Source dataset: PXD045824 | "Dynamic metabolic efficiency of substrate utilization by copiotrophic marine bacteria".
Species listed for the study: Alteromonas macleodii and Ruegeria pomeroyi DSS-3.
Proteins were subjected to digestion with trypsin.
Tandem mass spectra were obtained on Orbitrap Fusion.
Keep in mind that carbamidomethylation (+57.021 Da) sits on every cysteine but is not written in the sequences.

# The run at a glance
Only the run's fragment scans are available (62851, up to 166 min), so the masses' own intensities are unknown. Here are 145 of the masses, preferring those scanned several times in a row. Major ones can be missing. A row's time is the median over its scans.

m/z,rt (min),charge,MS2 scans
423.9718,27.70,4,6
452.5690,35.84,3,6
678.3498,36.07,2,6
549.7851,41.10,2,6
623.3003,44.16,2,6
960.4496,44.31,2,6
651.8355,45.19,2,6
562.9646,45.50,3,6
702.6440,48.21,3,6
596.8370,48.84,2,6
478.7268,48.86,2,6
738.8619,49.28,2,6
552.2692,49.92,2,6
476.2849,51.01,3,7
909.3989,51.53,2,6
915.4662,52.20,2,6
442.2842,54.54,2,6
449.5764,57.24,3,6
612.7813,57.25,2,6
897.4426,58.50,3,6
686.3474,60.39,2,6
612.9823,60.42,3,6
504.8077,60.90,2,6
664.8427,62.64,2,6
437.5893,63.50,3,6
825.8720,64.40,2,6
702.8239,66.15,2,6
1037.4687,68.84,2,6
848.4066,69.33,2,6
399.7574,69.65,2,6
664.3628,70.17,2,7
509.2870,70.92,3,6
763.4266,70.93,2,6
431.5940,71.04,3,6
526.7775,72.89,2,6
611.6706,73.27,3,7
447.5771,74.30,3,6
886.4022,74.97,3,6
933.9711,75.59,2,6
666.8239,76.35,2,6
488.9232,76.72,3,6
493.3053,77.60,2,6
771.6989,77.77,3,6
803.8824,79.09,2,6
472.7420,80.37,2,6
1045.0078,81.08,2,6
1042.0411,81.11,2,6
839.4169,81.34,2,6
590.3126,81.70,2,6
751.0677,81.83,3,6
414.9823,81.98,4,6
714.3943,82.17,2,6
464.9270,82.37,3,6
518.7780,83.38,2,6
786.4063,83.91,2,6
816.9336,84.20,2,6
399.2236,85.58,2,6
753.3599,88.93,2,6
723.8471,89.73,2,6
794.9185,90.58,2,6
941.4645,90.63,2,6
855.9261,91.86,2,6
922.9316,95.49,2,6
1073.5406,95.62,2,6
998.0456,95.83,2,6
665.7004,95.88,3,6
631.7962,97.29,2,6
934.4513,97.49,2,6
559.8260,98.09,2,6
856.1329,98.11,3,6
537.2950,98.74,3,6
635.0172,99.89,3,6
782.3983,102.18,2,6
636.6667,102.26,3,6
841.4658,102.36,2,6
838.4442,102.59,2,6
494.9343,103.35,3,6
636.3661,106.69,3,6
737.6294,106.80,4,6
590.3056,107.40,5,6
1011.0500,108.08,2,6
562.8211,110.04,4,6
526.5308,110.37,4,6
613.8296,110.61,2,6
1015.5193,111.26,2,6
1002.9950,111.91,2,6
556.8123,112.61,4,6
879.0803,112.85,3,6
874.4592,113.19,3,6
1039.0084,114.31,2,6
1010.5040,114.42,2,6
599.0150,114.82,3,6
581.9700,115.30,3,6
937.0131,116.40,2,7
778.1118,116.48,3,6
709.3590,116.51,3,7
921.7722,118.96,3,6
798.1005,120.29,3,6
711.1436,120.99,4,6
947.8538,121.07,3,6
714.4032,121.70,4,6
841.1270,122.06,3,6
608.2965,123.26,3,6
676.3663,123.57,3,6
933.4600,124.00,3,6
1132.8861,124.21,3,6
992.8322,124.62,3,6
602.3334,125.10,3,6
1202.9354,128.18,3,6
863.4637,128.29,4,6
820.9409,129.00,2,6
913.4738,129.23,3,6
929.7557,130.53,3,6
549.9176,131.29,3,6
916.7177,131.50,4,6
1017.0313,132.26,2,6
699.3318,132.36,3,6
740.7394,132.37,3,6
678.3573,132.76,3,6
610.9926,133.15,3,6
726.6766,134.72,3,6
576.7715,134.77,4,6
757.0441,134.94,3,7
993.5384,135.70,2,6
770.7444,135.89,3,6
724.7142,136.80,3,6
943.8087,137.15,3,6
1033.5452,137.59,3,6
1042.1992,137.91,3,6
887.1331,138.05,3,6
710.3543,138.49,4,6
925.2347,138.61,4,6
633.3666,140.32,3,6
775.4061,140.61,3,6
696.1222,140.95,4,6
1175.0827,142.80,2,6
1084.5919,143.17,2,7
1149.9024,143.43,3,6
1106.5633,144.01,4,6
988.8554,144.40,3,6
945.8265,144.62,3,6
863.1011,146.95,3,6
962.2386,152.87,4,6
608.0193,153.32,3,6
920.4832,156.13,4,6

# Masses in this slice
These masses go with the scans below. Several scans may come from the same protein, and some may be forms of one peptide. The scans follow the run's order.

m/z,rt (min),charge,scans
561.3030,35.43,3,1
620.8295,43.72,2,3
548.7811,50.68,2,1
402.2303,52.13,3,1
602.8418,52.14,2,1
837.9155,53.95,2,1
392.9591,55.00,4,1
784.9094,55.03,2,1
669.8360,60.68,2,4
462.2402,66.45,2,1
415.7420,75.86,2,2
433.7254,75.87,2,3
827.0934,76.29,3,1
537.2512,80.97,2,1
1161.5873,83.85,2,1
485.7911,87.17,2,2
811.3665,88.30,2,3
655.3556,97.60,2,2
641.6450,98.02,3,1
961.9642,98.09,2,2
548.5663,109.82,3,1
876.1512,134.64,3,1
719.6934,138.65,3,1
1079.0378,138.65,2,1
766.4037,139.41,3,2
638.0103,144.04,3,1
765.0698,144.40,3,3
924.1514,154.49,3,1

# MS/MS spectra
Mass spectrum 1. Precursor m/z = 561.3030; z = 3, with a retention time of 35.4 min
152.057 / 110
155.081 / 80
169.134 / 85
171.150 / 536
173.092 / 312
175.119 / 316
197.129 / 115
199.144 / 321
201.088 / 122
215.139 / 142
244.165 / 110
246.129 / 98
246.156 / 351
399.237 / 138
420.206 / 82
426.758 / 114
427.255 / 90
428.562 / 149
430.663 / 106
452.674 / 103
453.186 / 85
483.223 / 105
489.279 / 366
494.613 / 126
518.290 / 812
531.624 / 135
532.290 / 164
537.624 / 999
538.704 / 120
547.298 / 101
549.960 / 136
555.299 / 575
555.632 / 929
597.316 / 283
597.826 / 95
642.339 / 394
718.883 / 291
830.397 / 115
Marked peaks: 555.632 precursor-NH3(3+); 518.290 y13(3+); 555.299 precursor-H2O(3+); 642.339 y11(2+); 489.279 y4; 246.156 y2; 718.883 b12(2+); 597.316 b10(2+); 428.562 y11(3+); 215.139 a2; 399.237 b3; 830.397 y7; 426.758 b7(2+)
Peptide: ELRPVTRPEDKDRA
Chance of being right: 90%
Source protein: Penicillin-binding protein 2 (pbpA, Q5LWC5)

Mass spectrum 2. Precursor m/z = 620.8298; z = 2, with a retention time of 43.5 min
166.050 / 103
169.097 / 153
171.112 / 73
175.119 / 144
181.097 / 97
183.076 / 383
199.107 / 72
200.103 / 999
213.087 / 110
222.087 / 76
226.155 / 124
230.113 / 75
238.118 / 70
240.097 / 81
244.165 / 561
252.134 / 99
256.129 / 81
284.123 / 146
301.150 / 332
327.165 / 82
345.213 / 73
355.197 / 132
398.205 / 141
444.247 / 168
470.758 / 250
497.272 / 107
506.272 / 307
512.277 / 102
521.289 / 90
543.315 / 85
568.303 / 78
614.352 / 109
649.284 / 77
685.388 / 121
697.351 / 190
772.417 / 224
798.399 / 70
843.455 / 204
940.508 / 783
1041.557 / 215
Marked peaks: 200.103 b2; 940.508 y10; 244.165 y2; 183.076 b2-NH3; 301.150 b3; 470.758 y10(2+); 772.417 y8; 1041.557 y11; 843.455 y9; 444.247 y4; 169.097 internal-PA; 284.123 b3-NH3; 398.205 b4; 355.197 y3-H2O; 226.155 y2-H2O; 685.388 y7; 614.352 y6; 497.272 internal-PASAAV; 512.277 y11-H2O(2+); 181.097 internal-TP-H2O; 543.315 y5; 327.165 internal-QTP; 256.129 internal-PAS; 230.113 internal-QT; 171.112 internal-AV; 199.107 internal-TP; 238.118 internal-PAS-H2O
Peptide: AQTPASAAVAEPK
Chance of being right: 99%
Source protein: ExoV domain protein (SPO2019, Q5LRV4)

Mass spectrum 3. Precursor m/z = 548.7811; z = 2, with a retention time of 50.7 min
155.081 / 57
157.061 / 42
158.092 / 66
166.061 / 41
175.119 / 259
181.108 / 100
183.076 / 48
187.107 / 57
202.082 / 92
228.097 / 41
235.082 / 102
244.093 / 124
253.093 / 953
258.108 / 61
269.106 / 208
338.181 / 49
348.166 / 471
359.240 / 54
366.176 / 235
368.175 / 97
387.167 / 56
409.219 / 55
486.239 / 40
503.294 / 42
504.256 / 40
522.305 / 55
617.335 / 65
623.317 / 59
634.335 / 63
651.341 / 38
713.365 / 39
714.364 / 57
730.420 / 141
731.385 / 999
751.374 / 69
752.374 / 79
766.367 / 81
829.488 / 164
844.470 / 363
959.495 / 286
Marked peaks: 731.385 y7; 253.093 b2; 348.166 b3-H2O; 844.470 y8; 959.495 y9; 175.119 y1; 366.176 b3; 235.082 b2-H2O; 158.092 y1-NH3; 634.335 y6; 714.364 y7-NH3; 387.167 internal-PMSA; 338.181 a3; 503.294 y5; 486.239 internal-PMSAV
Peptide: HDIPMSAVAR
Chance of being right: 99%
Source protein: Penicillin-binding protein 2 (pbpA, Q5LWC5)
Probable co-eluting peptide: EAQDEYALR, 2+, precursor 547.76. Ions: 359.240 y3; 522.305 y4; 651.341 y5; 766.367 y6

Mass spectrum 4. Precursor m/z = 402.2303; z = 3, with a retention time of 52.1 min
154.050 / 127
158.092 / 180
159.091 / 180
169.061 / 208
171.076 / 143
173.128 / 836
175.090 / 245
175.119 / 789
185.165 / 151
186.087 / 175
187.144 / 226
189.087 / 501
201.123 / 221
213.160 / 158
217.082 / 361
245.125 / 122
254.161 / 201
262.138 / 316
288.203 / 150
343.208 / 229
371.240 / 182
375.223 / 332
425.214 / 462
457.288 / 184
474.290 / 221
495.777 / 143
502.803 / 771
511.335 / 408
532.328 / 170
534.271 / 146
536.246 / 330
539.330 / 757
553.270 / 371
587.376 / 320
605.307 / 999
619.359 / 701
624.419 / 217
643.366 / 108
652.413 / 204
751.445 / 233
Marked peaks: 175.119 y1; 539.330 b5; 425.214 y3; 511.335 a5; 553.270 y4; 536.246 y4-NH3; 187.144 a2; 624.419 a6; 652.413 b6; 371.240 b3; 158.092 y1-NH3; 495.777 y8(2+); 245.125 y2-NH3
Peptide: TLRPAIQYSR
Chance of being right: 99%
Source protein: Sporulation related protein (SPO2925, Q5LPC3)

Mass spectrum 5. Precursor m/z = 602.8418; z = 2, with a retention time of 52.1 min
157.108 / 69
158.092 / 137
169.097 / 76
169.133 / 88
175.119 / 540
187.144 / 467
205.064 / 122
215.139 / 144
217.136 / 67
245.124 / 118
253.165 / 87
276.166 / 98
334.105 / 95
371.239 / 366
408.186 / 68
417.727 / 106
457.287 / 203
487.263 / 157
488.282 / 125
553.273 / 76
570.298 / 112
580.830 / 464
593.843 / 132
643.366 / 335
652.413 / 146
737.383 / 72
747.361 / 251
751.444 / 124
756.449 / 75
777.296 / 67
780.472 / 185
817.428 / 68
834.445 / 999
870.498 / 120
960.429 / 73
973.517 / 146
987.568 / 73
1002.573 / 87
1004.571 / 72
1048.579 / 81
Same neutral mass as scan 4, in a different charge state and at about the same time. Shared peaks include that scan's b3, b6, y1 and y4.
Marked peaks: 834.445 y7; 175.119 y1; 187.144 a2; 371.239 b3; 780.472 b7; 487.263 y8-NH3(2+); 652.413 b6; 973.517 y8-NH3; 215.139 b2; 158.092 y1-NH3; 593.843 precursor-H2O(2+); 245.124 y2-NH3; 417.727 y7(2+); 169.097 internal-PA; 553.273 y4; 157.108 y1-H2O; 408.186 y3-NH3
Peptide: TLRPAIQYSR
Chance of being right: 99%
Source protein: Sporulation related protein (SPO2925, Q5LPC3)
Probable co-eluting peptide: M(+15.99)GENIWGRPK, 2+, precursor 602.30. Ions: 205.064 b2; 334.105 b3; 457.287 y4; 643.366 y5; 756.449 y6; 870.498 y7; 960.429 b8

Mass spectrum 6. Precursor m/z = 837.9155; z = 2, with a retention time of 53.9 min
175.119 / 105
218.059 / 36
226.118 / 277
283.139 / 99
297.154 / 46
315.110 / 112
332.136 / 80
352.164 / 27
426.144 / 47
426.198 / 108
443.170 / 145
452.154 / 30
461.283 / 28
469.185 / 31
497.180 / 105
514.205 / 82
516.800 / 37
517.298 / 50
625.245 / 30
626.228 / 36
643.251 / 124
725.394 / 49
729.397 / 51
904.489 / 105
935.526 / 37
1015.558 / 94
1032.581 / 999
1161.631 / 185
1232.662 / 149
Marked peaks: 1032.581 y9; 226.118 internal-PQ; 1161.631 y10; 1232.662 y11; 443.170 b4; 643.251 b6; 315.110 b3; 426.198 internal-PQAE; 497.180 b5-NH3; 283.139 internal-GPQ; 1015.558 y9-NH3; 514.205 b5; 729.397 y13(2+); 725.394 y6; 426.144 b4-NH3; 297.154 internal-PQA; 516.800 y9(2+); 935.526 y8; 626.228 b6-NH3; 218.059 b2; 625.245 b6-H2O; 461.283 y4
Peptide: CGPQAEPPITYGTRK
Chance of being right: 99%
Source protein: Sporulation related protein (SPO2925, Q5LPC3)

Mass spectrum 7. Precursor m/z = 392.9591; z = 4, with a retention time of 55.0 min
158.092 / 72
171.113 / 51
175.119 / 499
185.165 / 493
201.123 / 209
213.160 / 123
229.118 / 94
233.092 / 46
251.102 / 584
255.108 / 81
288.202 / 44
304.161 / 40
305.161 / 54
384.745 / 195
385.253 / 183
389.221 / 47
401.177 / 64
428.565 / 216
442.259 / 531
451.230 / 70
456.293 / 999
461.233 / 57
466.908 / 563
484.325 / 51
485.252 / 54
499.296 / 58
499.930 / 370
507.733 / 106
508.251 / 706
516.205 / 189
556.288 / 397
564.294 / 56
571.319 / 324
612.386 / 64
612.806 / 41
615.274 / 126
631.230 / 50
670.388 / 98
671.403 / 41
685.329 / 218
Marked peaks: 466.908 y11(3+); 442.259 y7(2+); 175.119 y1; 499.930 y12(3+); 428.565 y10(3+); 384.745 y6(2+); 516.205 internal-DRED; 385.253 y3; 158.092 y1-NH3; 401.177 internal-DRE; 612.386 y5; 499.296 y4; 564.294 y9(2+); 171.113 b2; 288.202 y2
Peptide: AVDREDDRLNPLR
Chance of being right: 99%
Source protein: Sporulation related protein (SPO2925, Q5LPC3)

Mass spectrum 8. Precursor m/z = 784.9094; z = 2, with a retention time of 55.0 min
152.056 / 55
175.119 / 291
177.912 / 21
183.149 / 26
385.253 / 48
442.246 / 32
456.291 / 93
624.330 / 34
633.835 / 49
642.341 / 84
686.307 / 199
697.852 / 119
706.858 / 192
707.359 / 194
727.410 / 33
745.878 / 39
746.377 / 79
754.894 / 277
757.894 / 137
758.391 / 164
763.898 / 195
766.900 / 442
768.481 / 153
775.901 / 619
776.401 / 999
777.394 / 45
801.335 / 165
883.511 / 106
Marked peaks: 776.401 precursor-NH3(2+); 775.901 precursor-H2O(2+); 175.119 y1; 686.307 b6; 801.335 b7; 768.481 y6; 697.852 b12(2+); 883.511 y7; 642.341 y10(2+); 633.835 y10-NH3(2+); 385.253 y3
Peptide: AVDREDDRLNPLR
Chance of being right: 99%
Source protein: Sporulation related protein (SPO2925, Q5LPC3)

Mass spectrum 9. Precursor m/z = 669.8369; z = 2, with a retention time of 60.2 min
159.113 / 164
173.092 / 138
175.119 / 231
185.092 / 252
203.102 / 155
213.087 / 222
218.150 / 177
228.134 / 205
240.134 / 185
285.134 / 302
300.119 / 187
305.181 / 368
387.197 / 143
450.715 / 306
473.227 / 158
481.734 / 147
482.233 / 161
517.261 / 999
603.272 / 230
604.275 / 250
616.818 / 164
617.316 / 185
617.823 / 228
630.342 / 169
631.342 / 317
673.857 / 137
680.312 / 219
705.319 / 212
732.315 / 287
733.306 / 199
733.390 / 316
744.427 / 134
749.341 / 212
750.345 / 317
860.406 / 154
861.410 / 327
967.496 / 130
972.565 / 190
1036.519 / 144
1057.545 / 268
Marked peaks: 733.390 y7; 617.823 y12-H2O(2+)+i; 617.316 y12-H2O(2+); 159.113 a2; 967.496 y9
Peptide: SVQGAYPPGSTFK
Chance of being right: 60%
Source protein: Penicillin-binding protein 2 (pbpA, Q5LWC5), if the peptide is right

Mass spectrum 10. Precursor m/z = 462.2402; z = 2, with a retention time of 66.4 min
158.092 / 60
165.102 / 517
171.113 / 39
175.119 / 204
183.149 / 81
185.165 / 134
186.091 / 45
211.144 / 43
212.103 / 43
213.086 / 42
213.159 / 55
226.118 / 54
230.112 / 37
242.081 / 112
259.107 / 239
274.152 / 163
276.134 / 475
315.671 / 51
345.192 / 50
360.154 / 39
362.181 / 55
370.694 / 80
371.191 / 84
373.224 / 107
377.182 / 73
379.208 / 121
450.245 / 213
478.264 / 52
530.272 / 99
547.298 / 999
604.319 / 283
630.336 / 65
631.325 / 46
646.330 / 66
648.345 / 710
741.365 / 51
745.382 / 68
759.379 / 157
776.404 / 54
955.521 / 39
Marked peaks: 547.298 y5; 648.345 y6; 276.134 b2; 259.107 b2-NH3; 450.245 y4; 175.119 y1; 274.152 y5(2+); 759.379 y7-NH3; 379.208 y3; 530.272 y5-NH3; 377.182 b3; 630.336 y6-H2O; 158.092 y1-NH3; 362.181 y3-NH3; 226.118 internal-PAG; 776.404 y7; 315.671 y6-H2O(2+); 631.325 y6-NH3; 212.103 internal-QT-H2O; 360.154 b3-NH3; 230.112 internal-QT
Peptide: FQTPAGFR
Chance of being right: 99%
Source protein: Sporulation related protein (SPO2925, Q5LPC3)

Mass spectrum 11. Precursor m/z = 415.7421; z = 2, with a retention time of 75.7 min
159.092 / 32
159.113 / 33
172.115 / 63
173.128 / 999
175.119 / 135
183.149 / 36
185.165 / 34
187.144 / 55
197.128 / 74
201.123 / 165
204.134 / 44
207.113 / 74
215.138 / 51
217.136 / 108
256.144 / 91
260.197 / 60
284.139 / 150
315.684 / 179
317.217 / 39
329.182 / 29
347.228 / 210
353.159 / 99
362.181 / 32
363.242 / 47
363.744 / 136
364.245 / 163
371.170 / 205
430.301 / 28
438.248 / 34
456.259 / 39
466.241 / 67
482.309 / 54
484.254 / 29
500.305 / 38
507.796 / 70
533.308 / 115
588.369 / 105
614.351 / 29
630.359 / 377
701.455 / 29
Marked peaks: 173.128 a2; 630.359 y5; 347.228 y3; 371.170 internal-PWS; 315.684 y5(2+); 201.123 b2; 284.139 internal-PW; 533.308 y4; 353.159 internal-PWS-H2O; 256.144 internal-PW-CO; 197.128 internal-VP; 466.241 b4-H2O; 260.197 y2; 456.259 a4; 159.092 imm. W; 484.254 b4
Peptide: TVPWSIK
Chance of being right: 95%
Source protein: Protein-methionine-sulfoxide reductase catalytic subunit MsrP (msrP, Q5LNE0)

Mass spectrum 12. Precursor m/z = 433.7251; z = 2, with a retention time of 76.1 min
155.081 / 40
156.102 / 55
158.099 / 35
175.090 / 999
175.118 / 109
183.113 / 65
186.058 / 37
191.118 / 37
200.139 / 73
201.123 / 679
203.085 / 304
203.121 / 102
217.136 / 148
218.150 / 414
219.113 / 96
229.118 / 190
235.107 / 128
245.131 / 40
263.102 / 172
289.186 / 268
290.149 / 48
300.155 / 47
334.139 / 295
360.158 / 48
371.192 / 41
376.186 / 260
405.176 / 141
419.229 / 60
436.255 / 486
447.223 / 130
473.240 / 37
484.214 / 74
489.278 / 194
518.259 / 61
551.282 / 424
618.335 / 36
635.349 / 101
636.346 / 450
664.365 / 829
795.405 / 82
Marked peaks: 175.090 a2; 664.365 y6; 201.123 y2-NH3; 436.255 y4; 551.282 y5; 218.150 y2; 203.085 b2; 334.139 internal-DFA; 289.186 y3; 376.186 internal-LDF; 229.118 internal-LD; 263.102 internal-DF; 217.136 internal-ML-CO; 405.176 internal-DFAA; 447.223 internal-LDFA; 235.107 internal-DF-CO; 219.113 internal-FA; 795.405 y7; 200.139 y2-H2O; 419.229 y4-NH3; 290.149 internal-FAA; 360.158 internal-MLD; 245.131 internal-ML; 191.118 internal-FA-CO
Peptide: AMLDFAAK
Chance of being right: 99%
Source protein: Alkylhydroperoxidase AhpD family core domain protein (SPO3757, Q5LM06)

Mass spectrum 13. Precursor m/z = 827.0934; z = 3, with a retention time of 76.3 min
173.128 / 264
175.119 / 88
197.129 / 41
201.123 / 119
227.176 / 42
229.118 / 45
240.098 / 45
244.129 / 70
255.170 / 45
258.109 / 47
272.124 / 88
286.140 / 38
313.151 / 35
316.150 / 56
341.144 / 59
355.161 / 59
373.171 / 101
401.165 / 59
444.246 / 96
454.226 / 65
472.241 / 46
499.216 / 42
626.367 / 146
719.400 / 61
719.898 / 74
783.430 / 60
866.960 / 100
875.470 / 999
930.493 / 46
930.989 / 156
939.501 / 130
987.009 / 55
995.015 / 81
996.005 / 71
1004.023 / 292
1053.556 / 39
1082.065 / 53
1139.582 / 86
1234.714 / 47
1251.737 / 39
Marked peaks: 875.470 y17(2+); 1004.023 y19(2+); 173.128 a2; 930.989 y18-NH3(2+); 626.367 y11(2+); 939.501 y18(2+); 201.123 b2; 373.171 b4; 866.960 y17-NH3(2+); 444.246 a5; 272.124 internal-DGV; 175.119 y1; 1139.582 y22(2+); 995.015 y19-H2O(2+); 719.898 y13(2+)+i; 454.226 b5-H2O; 719.400 y13(2+); 783.430 y15(2+); 401.165 internal-DGVE; 355.161 b4-H2O; 316.150 b3; 1082.065 y21(2+); 258.109 internal-EQ; 472.241 b5; 930.493 y18-H2O(2+); 229.118 internal-ID; 240.098 internal-EQ-H2O; 499.216 internal-PSGAGE; 1053.556 y20(2+); 1251.737 y11; 286.140 internal-IDG; 313.151 internal-QPS
Peptide: SIDGVEQPSGAGEPLAVNQANLRR as its M+1 isotope
Chance of being right: 90%
Source protein: Penicillin-binding protein 2 (pbpA, Q5LWC5)

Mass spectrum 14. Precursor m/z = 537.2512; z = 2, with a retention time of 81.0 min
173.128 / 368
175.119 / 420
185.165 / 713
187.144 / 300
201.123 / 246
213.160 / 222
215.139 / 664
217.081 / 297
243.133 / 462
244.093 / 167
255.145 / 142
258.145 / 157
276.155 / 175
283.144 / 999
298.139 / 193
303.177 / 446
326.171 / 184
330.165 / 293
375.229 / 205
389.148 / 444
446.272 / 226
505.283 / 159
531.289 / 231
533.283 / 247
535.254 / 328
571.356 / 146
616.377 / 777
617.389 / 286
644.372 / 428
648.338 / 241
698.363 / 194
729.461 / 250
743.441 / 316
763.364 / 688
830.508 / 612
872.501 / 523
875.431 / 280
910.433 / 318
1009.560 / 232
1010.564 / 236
Marked peaks: 283.144 a2; 763.364 y6; 389.148 internal-DIC; 535.254 y4; 910.433 y7; 648.338 y5; 276.155 y2; 258.145 y2-H2O
Peptide: YFDICVEK
Chance of being right: 99%
Source protein: Alkylhydroperoxidase AhpD family core domain protein (SPO3757, Q5LM06)
Probable co-eluting peptide: TDIVILDGAR, 2+, precursor 536.80. Ions: 175.119 y1; 217.081 b2; 303.177 y3; 330.165 b3; 531.289 y5; 644.372 y6; 743.441 y7

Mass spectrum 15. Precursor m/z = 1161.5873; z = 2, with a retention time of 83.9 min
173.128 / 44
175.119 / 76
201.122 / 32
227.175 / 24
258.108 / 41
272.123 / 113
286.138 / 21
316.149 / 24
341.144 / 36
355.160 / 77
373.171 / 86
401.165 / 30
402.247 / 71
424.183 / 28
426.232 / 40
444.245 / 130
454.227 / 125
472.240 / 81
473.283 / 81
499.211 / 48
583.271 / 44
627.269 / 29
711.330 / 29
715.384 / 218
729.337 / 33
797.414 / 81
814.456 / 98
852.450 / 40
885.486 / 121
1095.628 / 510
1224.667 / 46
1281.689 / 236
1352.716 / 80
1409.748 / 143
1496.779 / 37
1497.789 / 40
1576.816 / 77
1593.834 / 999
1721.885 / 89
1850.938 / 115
Marked peaks: 1593.834 y16; 1095.628 y10; 1281.689 y12; 715.384 y6; 1409.748 y14; 444.245 a5; 454.227 b5-H2O; 885.486 y8; 1850.938 y18; 272.123 internal-DGV; 814.456 y7; 1721.885 y17; 373.171 b4; 472.240 b5; 797.414 y16(2+); 473.283 y4; 1352.716 y13; 1576.816 y16-NH3; 355.160 b4-H2O; 175.119 y1; 402.247 y3; 499.211 internal-PSGAGE; 1224.667 y11; 583.271 b6-H2O; 173.128 a2; 258.108 internal-EQ; 1497.789 y15+i; 852.450 y17-H2O(2+); 1496.779 y15; 729.337 b7; 201.122 b2; 401.165 internal-DGVE; 711.330 b7-H2O; 316.149 b3; 286.138 internal-IDG
Peptide: SIDGVEQPSGAGEPLAVNQANLR
Chance of being right: 99%
Source protein: Penicillin-binding protein 2 (pbpA, Q5LWC5)

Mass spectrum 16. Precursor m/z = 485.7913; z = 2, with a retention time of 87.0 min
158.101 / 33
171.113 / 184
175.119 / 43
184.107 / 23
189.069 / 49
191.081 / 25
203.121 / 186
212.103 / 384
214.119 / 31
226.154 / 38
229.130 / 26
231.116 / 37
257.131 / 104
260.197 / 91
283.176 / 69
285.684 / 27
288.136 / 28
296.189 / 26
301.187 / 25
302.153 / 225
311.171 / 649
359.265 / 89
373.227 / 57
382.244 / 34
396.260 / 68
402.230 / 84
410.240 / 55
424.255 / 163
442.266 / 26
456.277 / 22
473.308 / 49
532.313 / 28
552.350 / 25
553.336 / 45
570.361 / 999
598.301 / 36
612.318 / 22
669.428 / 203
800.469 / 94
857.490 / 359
Marked peaks: 570.361 y5; 311.171 internal-VPN; 212.103 internal-PN; 857.490 y8; 302.153 b3; 669.428 y6; 203.121 internal-MV-CO; 171.113 b2; 424.255 internal-PNVL; 800.469 y7; 260.197 y2; 359.265 y3; 410.240 internal-VPNV; 189.069 internal-GM; 473.308 y4; 553.336 y5-NH3; 231.116 internal-MV; 214.119 internal-NV; 288.136 internal-GMV; 285.684 y5(2+); 184.107 internal-PN-CO; 456.277 y4-NH3; 612.318 b6
Peptide: LGMVPNVLK
Chance of being right: 99%
Source protein: Alkylhydroperoxidase AhpD family core domain protein (SPO3757, Q5LM06)

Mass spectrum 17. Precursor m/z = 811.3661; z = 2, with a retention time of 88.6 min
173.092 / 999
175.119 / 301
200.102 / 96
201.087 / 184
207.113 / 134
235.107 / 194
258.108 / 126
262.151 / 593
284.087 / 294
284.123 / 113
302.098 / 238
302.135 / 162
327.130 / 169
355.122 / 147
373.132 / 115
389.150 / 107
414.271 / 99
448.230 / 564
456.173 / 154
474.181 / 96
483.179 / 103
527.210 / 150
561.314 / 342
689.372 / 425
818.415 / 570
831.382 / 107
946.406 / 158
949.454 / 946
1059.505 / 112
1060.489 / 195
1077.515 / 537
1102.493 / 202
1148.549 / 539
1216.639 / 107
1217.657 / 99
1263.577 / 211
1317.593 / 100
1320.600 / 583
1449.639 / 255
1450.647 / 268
Marked peaks: 173.092 b2; 949.454 y7; 262.151 y2; 1320.600 y11; 818.415 y6; 448.230 y3; 1148.549 y9; 1077.515 y8; 689.372 y5; 561.314 y4; 175.119 y1; 284.087 internal-EGD-H2O; 1450.647 y12+i; 1449.639 y12; 302.098 internal-EGD; 1263.577 y10; 1060.489 y8-NH3; 201.087 internal-AE; 302.135 b3; 456.173 b5-H2O; 527.210 b6-H2O; 258.108 internal-EQ; 373.132 internal-AEGD; 284.123 b3-H2O; 1059.505 y8-H2O; 389.150 internal-QME; 200.102 internal-AQ; 474.181 b5
Peptide: TAEGDAQMEQLWSR
Chance of being right: 99%
Source protein: Sporulation related protein (SPO2925, Q5LPC3)

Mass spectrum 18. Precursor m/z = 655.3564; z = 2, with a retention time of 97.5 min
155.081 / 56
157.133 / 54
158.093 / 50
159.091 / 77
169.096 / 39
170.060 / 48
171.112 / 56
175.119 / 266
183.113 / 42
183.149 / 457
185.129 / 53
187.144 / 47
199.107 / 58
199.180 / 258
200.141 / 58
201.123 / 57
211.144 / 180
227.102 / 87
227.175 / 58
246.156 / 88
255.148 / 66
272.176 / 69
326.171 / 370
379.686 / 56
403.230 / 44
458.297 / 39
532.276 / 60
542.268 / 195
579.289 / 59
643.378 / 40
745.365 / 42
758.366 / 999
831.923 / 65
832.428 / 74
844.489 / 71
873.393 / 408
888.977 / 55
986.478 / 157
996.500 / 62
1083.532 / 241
Marked peaks: 758.366 y6; 183.149 internal-IP-CO; 873.393 y7; 326.171 internal-PLD; 175.119 y1; 199.180 a2; 1083.532 y9; 542.268 y9(2+); 211.144 internal-IP; 986.478 y8; 227.102 internal-PE; 532.276 y4; 227.175 b2; 199.107 internal-PE-CO; 379.686 y6(2+); 158.093 y1-NH3; 403.230 y3
Peptide: LIPLDPEELDR
Chance of being right: 90%
Source protein: Penicillin-binding protein 2 (pbpA, Q5LWC5)

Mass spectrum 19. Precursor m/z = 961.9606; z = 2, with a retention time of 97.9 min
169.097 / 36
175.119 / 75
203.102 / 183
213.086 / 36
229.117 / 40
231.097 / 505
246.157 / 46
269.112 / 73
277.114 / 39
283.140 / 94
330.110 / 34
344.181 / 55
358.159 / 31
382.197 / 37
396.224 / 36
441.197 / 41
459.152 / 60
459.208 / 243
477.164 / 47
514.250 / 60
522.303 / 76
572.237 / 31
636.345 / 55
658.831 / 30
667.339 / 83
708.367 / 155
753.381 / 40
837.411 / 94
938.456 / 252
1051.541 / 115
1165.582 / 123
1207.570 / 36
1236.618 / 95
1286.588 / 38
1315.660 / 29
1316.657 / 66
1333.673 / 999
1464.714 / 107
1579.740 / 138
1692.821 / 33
Marked peaks: 1333.673 y12; 231.097 b2; 938.456 y8; 459.208 b4; 203.102 a2; 708.367 y6; 1579.740 y14; 1165.582 y10; 1051.541 y9; 1464.714 y13; 1236.618 y11; 837.411 y7; 283.140 internal-PAN; 667.339 y12(2+); 522.303 y4; 175.119 y1; 1316.657 y12-NH3; 344.181 b3; 246.157 y2; 441.197 b4-H2O; 229.117 internal-ID; 396.224 internal-PANL; 213.086 b2-H2O; 169.097 internal-PA; 1692.821 y15; 572.237 b5-H2O; 358.159 internal-EID; 658.831 y12-NH3(2+); 1315.660 y12-H2O
Peptide: TEIDMPANLTEGEYIAR
Chance of being right: 99%
Source protein: Transmembrane protein (SPO0374, Q5LXF2)

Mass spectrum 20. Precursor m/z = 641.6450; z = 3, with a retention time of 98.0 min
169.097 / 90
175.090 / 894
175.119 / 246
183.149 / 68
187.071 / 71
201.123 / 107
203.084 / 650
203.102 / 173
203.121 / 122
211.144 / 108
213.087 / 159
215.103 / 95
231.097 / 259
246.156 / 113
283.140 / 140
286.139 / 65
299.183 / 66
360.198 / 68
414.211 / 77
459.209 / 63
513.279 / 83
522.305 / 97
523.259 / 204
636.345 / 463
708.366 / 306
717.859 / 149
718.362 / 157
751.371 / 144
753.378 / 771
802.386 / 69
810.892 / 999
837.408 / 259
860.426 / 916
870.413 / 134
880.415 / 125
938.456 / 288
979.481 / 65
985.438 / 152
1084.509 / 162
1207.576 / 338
The same neutral mass as scan 19, at another charge and at about the same time. Recurring here: scan 19's b2, b4, y1, y2, y4, y6, y7 and y8.
Marked peaks: 708.366 y6; 938.456 y8; 837.408 y7; 231.097 b2; 175.119 y1; 203.102 a2; 213.087 b2-H2O; 283.140 internal-PAN; 246.156 y2; 522.305 y4; 459.209 b4
Peptide: TEIDMPANLTEGEYIAR
Chance of being right: 99%
Source protein: Transmembrane protein (SPO0374, Q5LXF2)
Probable co-eluting peptide: AMVDAARPMVEDIYNAR, 3+, precursor 641.31. Ions: 203.084 b2; 360.198 y3; 523.259 y4; 636.345 y5; 751.371 y6; 880.415 y7; 979.481 y8; 1207.576 y10

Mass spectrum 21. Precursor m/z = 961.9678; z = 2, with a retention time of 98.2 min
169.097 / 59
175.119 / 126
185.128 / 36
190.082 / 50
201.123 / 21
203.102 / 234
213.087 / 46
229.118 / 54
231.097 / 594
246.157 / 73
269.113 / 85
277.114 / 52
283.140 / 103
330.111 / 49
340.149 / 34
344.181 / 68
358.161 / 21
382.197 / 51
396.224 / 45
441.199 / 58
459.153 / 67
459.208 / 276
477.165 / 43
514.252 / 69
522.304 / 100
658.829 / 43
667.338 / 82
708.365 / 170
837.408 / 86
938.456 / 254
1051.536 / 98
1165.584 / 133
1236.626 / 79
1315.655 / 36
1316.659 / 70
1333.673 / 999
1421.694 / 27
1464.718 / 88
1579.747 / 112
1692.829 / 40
The same neutral mass as scan 20, in a different charge state and at about the same time. Recurring here: that scan's b2, b4, y1, y2, y4, y6, y7 and y8.
Marked peaks: 1333.673 y12; 231.097 b2; 459.208 b4; 938.456 y8; 203.102 a2; 708.365 y6; 1165.584 y10; 175.119 y1; 1579.747 y14; 283.140 internal-PAN; 522.304 y4; 1051.536 y9; 1464.718 y13; 837.408 y7; 667.338 y12(2+); 1236.626 y11; 246.157 y2; 1316.659 y12-NH3; 344.181 b3; 169.097 internal-PA; 441.199 b4-H2O; 229.118 internal-ID; 213.087 b2-H2O; 396.224 internal-PANL; 658.829 y12-NH3(2+); 1692.829 y15; 1315.655 y12-H2O; 185.128 internal-IA; 340.149 internal-EID-H2O; 358.161 internal-EID; 201.123 internal-ID-CO
Peptide: TEIDMPANLTEGEYIAR
Chance of being right: 90%
Source protein: Transmembrane protein (SPO0374, Q5LXF2)

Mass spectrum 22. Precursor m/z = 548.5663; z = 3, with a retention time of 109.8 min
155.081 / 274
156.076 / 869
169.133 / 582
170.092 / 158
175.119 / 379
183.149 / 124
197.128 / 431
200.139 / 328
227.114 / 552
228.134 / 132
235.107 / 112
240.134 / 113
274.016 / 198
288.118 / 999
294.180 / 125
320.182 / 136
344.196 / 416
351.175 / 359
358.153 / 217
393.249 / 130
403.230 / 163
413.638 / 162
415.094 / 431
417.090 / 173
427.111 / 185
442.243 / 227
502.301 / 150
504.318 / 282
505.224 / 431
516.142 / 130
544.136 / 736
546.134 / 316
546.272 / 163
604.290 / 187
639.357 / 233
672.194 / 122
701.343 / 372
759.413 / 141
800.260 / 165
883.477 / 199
Marked peaks: none
Peptide: none found

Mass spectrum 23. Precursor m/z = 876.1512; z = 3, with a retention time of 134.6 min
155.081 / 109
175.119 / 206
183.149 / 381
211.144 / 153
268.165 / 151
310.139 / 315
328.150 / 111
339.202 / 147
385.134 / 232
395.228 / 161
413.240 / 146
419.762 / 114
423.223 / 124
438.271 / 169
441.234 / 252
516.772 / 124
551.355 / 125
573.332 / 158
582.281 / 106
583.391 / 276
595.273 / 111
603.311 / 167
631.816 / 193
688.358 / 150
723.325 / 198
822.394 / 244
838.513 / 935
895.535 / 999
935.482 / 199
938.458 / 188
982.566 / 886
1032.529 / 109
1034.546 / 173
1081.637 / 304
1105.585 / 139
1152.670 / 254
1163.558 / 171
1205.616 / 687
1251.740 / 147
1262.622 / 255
Marked peaks: 895.535 y9; 838.513 y8; 982.566 y10; 183.149 internal-PI-CO; 310.139 b3-H2O; 1081.637 y11; 583.391 y5; 1262.622 b12; 1152.670 y12; 441.234 b4; 385.134 internal-PDGD; 175.119 y1; 1163.558 b11; 438.271 internal-PLQV; 211.144 internal-PI; 268.165 internal-APV; 339.202 internal-PLQ; 1251.740 y13; 413.240 a4; 551.355 internal-PLQVI; 423.223 b4-H2O; 419.762 y8(2+); 595.273 internal-PIPDGD; 328.150 b3; 155.081 internal-GP
Peptide: ETPIPDGDPLQVIVAVSGPSAPVLVR
Chance of being right: 90%
Source protein: Transmembrane protein (SPO0374, Q5LXF2)

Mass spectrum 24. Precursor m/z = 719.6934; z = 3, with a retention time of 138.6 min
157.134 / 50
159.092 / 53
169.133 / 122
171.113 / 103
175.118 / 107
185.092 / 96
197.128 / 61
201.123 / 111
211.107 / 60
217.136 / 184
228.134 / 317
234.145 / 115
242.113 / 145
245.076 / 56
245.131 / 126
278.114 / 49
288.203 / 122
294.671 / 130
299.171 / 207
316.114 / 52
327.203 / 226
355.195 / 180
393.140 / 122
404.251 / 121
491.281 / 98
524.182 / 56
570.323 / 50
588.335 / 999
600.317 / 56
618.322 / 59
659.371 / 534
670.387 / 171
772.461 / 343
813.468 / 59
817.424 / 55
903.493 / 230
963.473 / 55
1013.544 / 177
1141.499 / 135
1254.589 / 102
Marked peaks: 588.335 y6; 659.371 y7; 772.461 y8; 228.134 b2; 903.493 y9; 299.171 b3; 217.136 internal-LM-CO; 355.195 internal-PSGL; 242.113 internal-PSG; 1141.499 b10; 294.671 y6(2+); 245.131 internal-LM; 393.140 internal-YND; 404.251 y4; 234.145 y2; 201.123 internal-LS; 171.113 internal-GL; 1254.589 b11; 491.281 y5; 185.092 internal-PS; 211.107 b2-NH3; 618.322 b6; 524.182 internal-MYND; 600.317 b6-H2O; 570.323 y6-H2O; 278.114 internal-YN
Peptide: LNAFTAMYNDLMLAPSGLSK
Chance of being right: 99%
Source protein: Alkylhydroperoxidase AhpD family core domain protein (SPO3757, Q5LM06)

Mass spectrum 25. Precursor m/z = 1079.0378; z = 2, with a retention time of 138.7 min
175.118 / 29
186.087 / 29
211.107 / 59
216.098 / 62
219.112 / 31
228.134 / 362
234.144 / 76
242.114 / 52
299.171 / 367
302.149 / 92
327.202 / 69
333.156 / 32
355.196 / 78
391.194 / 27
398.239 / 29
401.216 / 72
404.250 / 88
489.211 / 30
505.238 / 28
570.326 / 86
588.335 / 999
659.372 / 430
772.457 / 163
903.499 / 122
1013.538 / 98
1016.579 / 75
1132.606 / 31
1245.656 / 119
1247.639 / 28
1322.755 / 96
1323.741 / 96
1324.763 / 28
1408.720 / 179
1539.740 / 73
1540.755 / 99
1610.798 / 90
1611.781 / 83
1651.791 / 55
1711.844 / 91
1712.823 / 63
The same neutral mass as scan 24, at another charge and at about the same time. Recurring here: scan 24's b2, b3, y2, y4, y6, y7, y8 and y9.
Marked peaks: 588.335 y6; 659.372 y7; 299.171 b3; 228.134 b2; 1408.720 y13; 772.457 y8; 903.499 y9; 1245.656 y12; 1540.755 y14+i; 1711.844 y16; 1610.798 y15; 404.250 y4; 570.326 y6-H2O; 355.196 internal-PSGL; 234.144 y2; 1016.579 y10; 1539.740 y14; 211.107 b2-NH3; 242.114 internal-PSG; 333.156 internal-NAF; 219.112 internal-AF; 186.087 internal-NA; 391.194 internal-AFTA
Peptide: LNAFTAMYNDLMLAPSGLSK
Chance of being right: 99%
Source protein: Alkylhydroperoxidase AhpD family core domain protein (SPO3757, Q5LM06)

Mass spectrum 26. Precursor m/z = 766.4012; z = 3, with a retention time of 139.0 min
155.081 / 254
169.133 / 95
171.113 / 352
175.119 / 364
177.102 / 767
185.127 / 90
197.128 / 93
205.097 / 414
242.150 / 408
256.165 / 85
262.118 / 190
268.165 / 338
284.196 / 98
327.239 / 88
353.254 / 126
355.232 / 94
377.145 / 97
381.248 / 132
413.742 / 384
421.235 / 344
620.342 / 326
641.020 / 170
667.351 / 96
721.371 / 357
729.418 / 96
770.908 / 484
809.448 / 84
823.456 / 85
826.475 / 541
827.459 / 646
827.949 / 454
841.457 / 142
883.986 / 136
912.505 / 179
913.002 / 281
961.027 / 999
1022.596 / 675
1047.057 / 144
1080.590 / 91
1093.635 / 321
Marked peaks: 961.027 y18(2+); 177.102 a2; 770.908 y14(2+); 205.097 b2; 175.119 y1; 721.371 y13(2+); 421.235 y7(2+); 268.165 internal-PGL; 620.342 y11(2+); 913.002 y17(2+)+i; 155.081 internal-PG; 262.118 b3; 912.505 y17(2+); 1047.057 y20(2+); 841.457 y7; 883.986 y16(2+); 381.248 internal-PGLL; 284.196 internal-GLL; 377.145 b4; 823.456 y7-H2O
Peptide: GFGDPGLLVSDLLGDLPARNDR
Chance of being right: 99%
Source protein: ExoV domain protein (SPO2019, Q5LRV4)
Probable co-eluting peptide: VAALLSGDVDFIAPVPPTDLKR, 3+, precursor 765.43. Ions: 171.113 b2; 242.150 b3; 355.232 b4; 826.475 y7; 1022.596 y9; 1093.635 y10

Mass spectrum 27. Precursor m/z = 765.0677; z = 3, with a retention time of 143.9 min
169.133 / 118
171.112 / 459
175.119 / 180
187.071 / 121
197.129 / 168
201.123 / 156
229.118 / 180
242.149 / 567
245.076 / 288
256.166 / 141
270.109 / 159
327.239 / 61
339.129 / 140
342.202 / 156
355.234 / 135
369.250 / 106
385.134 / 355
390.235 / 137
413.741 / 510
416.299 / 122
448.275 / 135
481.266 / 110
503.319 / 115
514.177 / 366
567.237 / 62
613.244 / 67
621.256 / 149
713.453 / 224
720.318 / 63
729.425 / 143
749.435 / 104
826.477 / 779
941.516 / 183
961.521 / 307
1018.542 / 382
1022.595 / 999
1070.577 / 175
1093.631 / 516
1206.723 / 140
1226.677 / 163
Marked peaks: 1018.542 y10; 961.521 y9; 1226.677 y12-H2O; 621.256 b6; 448.275 y4; 481.266 y9(2+); 749.435 y7; 720.318 b7
Peptide: TSAMTEVLTDLLGPDTSILTSK
Chance of being right: 90%
Source protein: Phytanoyl-CoA dioxygenase family protein (SPO2415, Q5LQS3)
Probable co-eluting peptide: VAALLSGDVDFIAPVPPTDLKR, 3+, precursor 765.43. Ions: 171.112 b2; 175.119 y1; 242.149 b3; 355.234 b4; 416.299 y3; 729.425 y6; 826.477 y7; 1022.595 y9; 1093.631 y10; 1206.723 y11

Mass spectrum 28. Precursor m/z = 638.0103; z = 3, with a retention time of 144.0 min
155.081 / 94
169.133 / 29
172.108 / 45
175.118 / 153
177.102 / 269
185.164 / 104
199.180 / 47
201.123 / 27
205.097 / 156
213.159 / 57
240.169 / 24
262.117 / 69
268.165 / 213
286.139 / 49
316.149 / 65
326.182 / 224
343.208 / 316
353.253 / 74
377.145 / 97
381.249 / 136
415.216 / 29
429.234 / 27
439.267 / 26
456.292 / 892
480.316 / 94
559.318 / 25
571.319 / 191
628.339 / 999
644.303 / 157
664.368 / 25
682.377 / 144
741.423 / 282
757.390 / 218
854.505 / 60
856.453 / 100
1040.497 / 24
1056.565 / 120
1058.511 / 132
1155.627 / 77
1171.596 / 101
Compared with scan 26, the neutral mass is about 385.17 Da lighter. The peaks in common include scan 26's b2, b3, b4 and y1. Shifted by that mass: that scan's y7 to 456.292 (y4 here).
Marked peaks: 628.339 y6; 456.292 y4; 343.208 y3; 741.423 y7; 177.102 a2; 326.182 y3-NH3; 757.390 b8; 268.165 internal-PGL; 571.319 y5; 644.303 b7; 205.097 b2; 175.118 y1; 381.249 internal-PGLL; 1058.511 b11; 1056.565 y10; 185.164 internal-LV-CO; 1171.596 b12; 856.453 b9; 377.145 b4; 480.316 internal-PGLLV; 155.081 internal-PG; 1155.627 y11; 262.117 b3; 316.149 internal-SDL; 854.505 y8; 213.159 internal-LV; 286.139 internal-LGD; 172.108 y3(2+); 415.216 internal-LVSD; 429.234 internal-SDLL; 439.267 y4-NH3; 1040.497 b11-H2O
Peptide: GFGDPGLLVSDLLGDLPAR
Chance of being right: 99%
Source protein: ExoV domain protein (SPO2019, Q5LRV4)

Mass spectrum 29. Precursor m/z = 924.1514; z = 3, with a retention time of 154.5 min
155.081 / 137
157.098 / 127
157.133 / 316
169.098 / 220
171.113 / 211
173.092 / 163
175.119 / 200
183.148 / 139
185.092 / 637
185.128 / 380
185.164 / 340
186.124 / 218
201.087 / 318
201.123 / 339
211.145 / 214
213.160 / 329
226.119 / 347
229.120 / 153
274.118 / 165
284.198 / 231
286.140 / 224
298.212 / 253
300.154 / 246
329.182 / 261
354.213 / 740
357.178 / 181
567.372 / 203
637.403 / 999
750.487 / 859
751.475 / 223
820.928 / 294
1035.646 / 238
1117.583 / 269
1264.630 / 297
Marked peaks: none
Peptide: no reliable match

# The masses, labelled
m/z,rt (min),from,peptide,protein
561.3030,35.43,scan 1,ELRPVTRPEDKDRA,pbpA
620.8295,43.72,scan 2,AQTPASAAVAEPK,ExoV domain protein (Q5LRV4)
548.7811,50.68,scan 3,HDIPMSAVAR,pbpA
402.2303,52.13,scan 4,TLRPAIQYSR,Sporulation related protein (Q5LPC3)
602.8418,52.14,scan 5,TLRPAIQYSR,Sporulation related protein (Q5LPC3)
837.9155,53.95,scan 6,CGPQAEPPITYGTRK,Sporulation related protein (Q5LPC3)
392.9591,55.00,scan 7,AVDREDDRLNPLR,Sporulation related protein (Q5LPC3)
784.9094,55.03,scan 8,AVDREDDRLNPLR,Sporulation related protein (Q5LPC3)
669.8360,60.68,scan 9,SVQGAYPPGSTFK (uncertain),"pbpA, if the peptide is right"
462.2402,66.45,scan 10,FQTPAGFR,Sporulation related protein (Q5LPC3)
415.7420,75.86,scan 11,TVPWSIK,msrP
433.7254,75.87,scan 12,AMLDFAAK,Alkylhydroperoxidase AhpD family core domain protein (Q5LM06)
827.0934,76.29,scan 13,SIDGVEQPSGAGEPLAVNQANLRR as its M+1 isotope,pbpA
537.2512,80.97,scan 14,YFDICVEK,Alkylhydroperoxidase AhpD family core domain protein (Q5LM06)
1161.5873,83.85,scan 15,SIDGVEQPSGAGEPLAVNQANLR,pbpA
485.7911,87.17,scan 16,LGMVPNVLK,Alkylhydroperoxidase AhpD family core domain protein (Q5LM06)
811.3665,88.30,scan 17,TAEGDAQMEQLWSR,Sporulation related protein (Q5LPC3)
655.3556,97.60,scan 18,LIPLDPEELDR,pbpA
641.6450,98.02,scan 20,TEIDMPANLTEGEYIAR,Transmembrane protein (Q5LXF2)
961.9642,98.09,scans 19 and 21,TEIDMPANLTEGEYIAR,Transmembrane protein (Q5LXF2)
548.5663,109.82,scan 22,no label,-
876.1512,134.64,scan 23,ETPIPDGDPLQVIVAVSGPSAPVLVR,Transmembrane protein (Q5LXF2)
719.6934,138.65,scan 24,LNAFTAMYNDLMLAPSGLSK,Alkylhydroperoxidase AhpD family core domain protein (Q5LM06)
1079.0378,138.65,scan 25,LNAFTAMYNDLMLAPSGLSK,Alkylhydroperoxidase AhpD family core domain protein (Q5LM06)
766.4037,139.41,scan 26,GFGDPGLLVSDLLGDLPARNDR,ExoV domain protein (Q5LRV4)
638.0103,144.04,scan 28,GFGDPGLLVSDLLGDLPAR,ExoV domain protein (Q5LRV4)
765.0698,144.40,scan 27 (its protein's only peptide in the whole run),TSAMTEVLTDLLGPDTSILTSK,Phytanoyl-CoA dioxygenase family protein (Q5LQS3) (rests on one peptide)
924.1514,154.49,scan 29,no label,-

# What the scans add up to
- Scans 1, 3, 13, 15 and 18: 5 peptides of Penicillin-binding protein 2 (pbpA, Q5LWC5). These scans cover residues 106-116, 412-421, 480-503 and 635-648 of its 648 residues. Scan 9 may belong here too.
- Scans 2, 26 and 28: 3 peptides of ExoV domain protein (SPO2019, Q5LRV4). These scans cover residues 111-132 and 266-278 of its 278 residues.
- Scans 4, 5, 6, 7, 8, 10 and 17: 5 peptides of Sporulation related protein (SPO2925, Q5LPC3). These scans cover residues 213-227, 284-314 and 318-331 of its 386 residues.
- Scans 12, 14, 16, 24 and 25: 4 peptides of Alkylhydroperoxidase AhpD family core domain protein (SPO3757, Q5LM06). These scans cover residues 25-41, 50-69 and 124-131 of its 190 residues.
- Scans 19, 20, 21 and 23: 2 peptides of Transmembrane protein (SPO0374, Q5LXF2). These scans cover residues 62-87 and 185-201 of its 265 residues.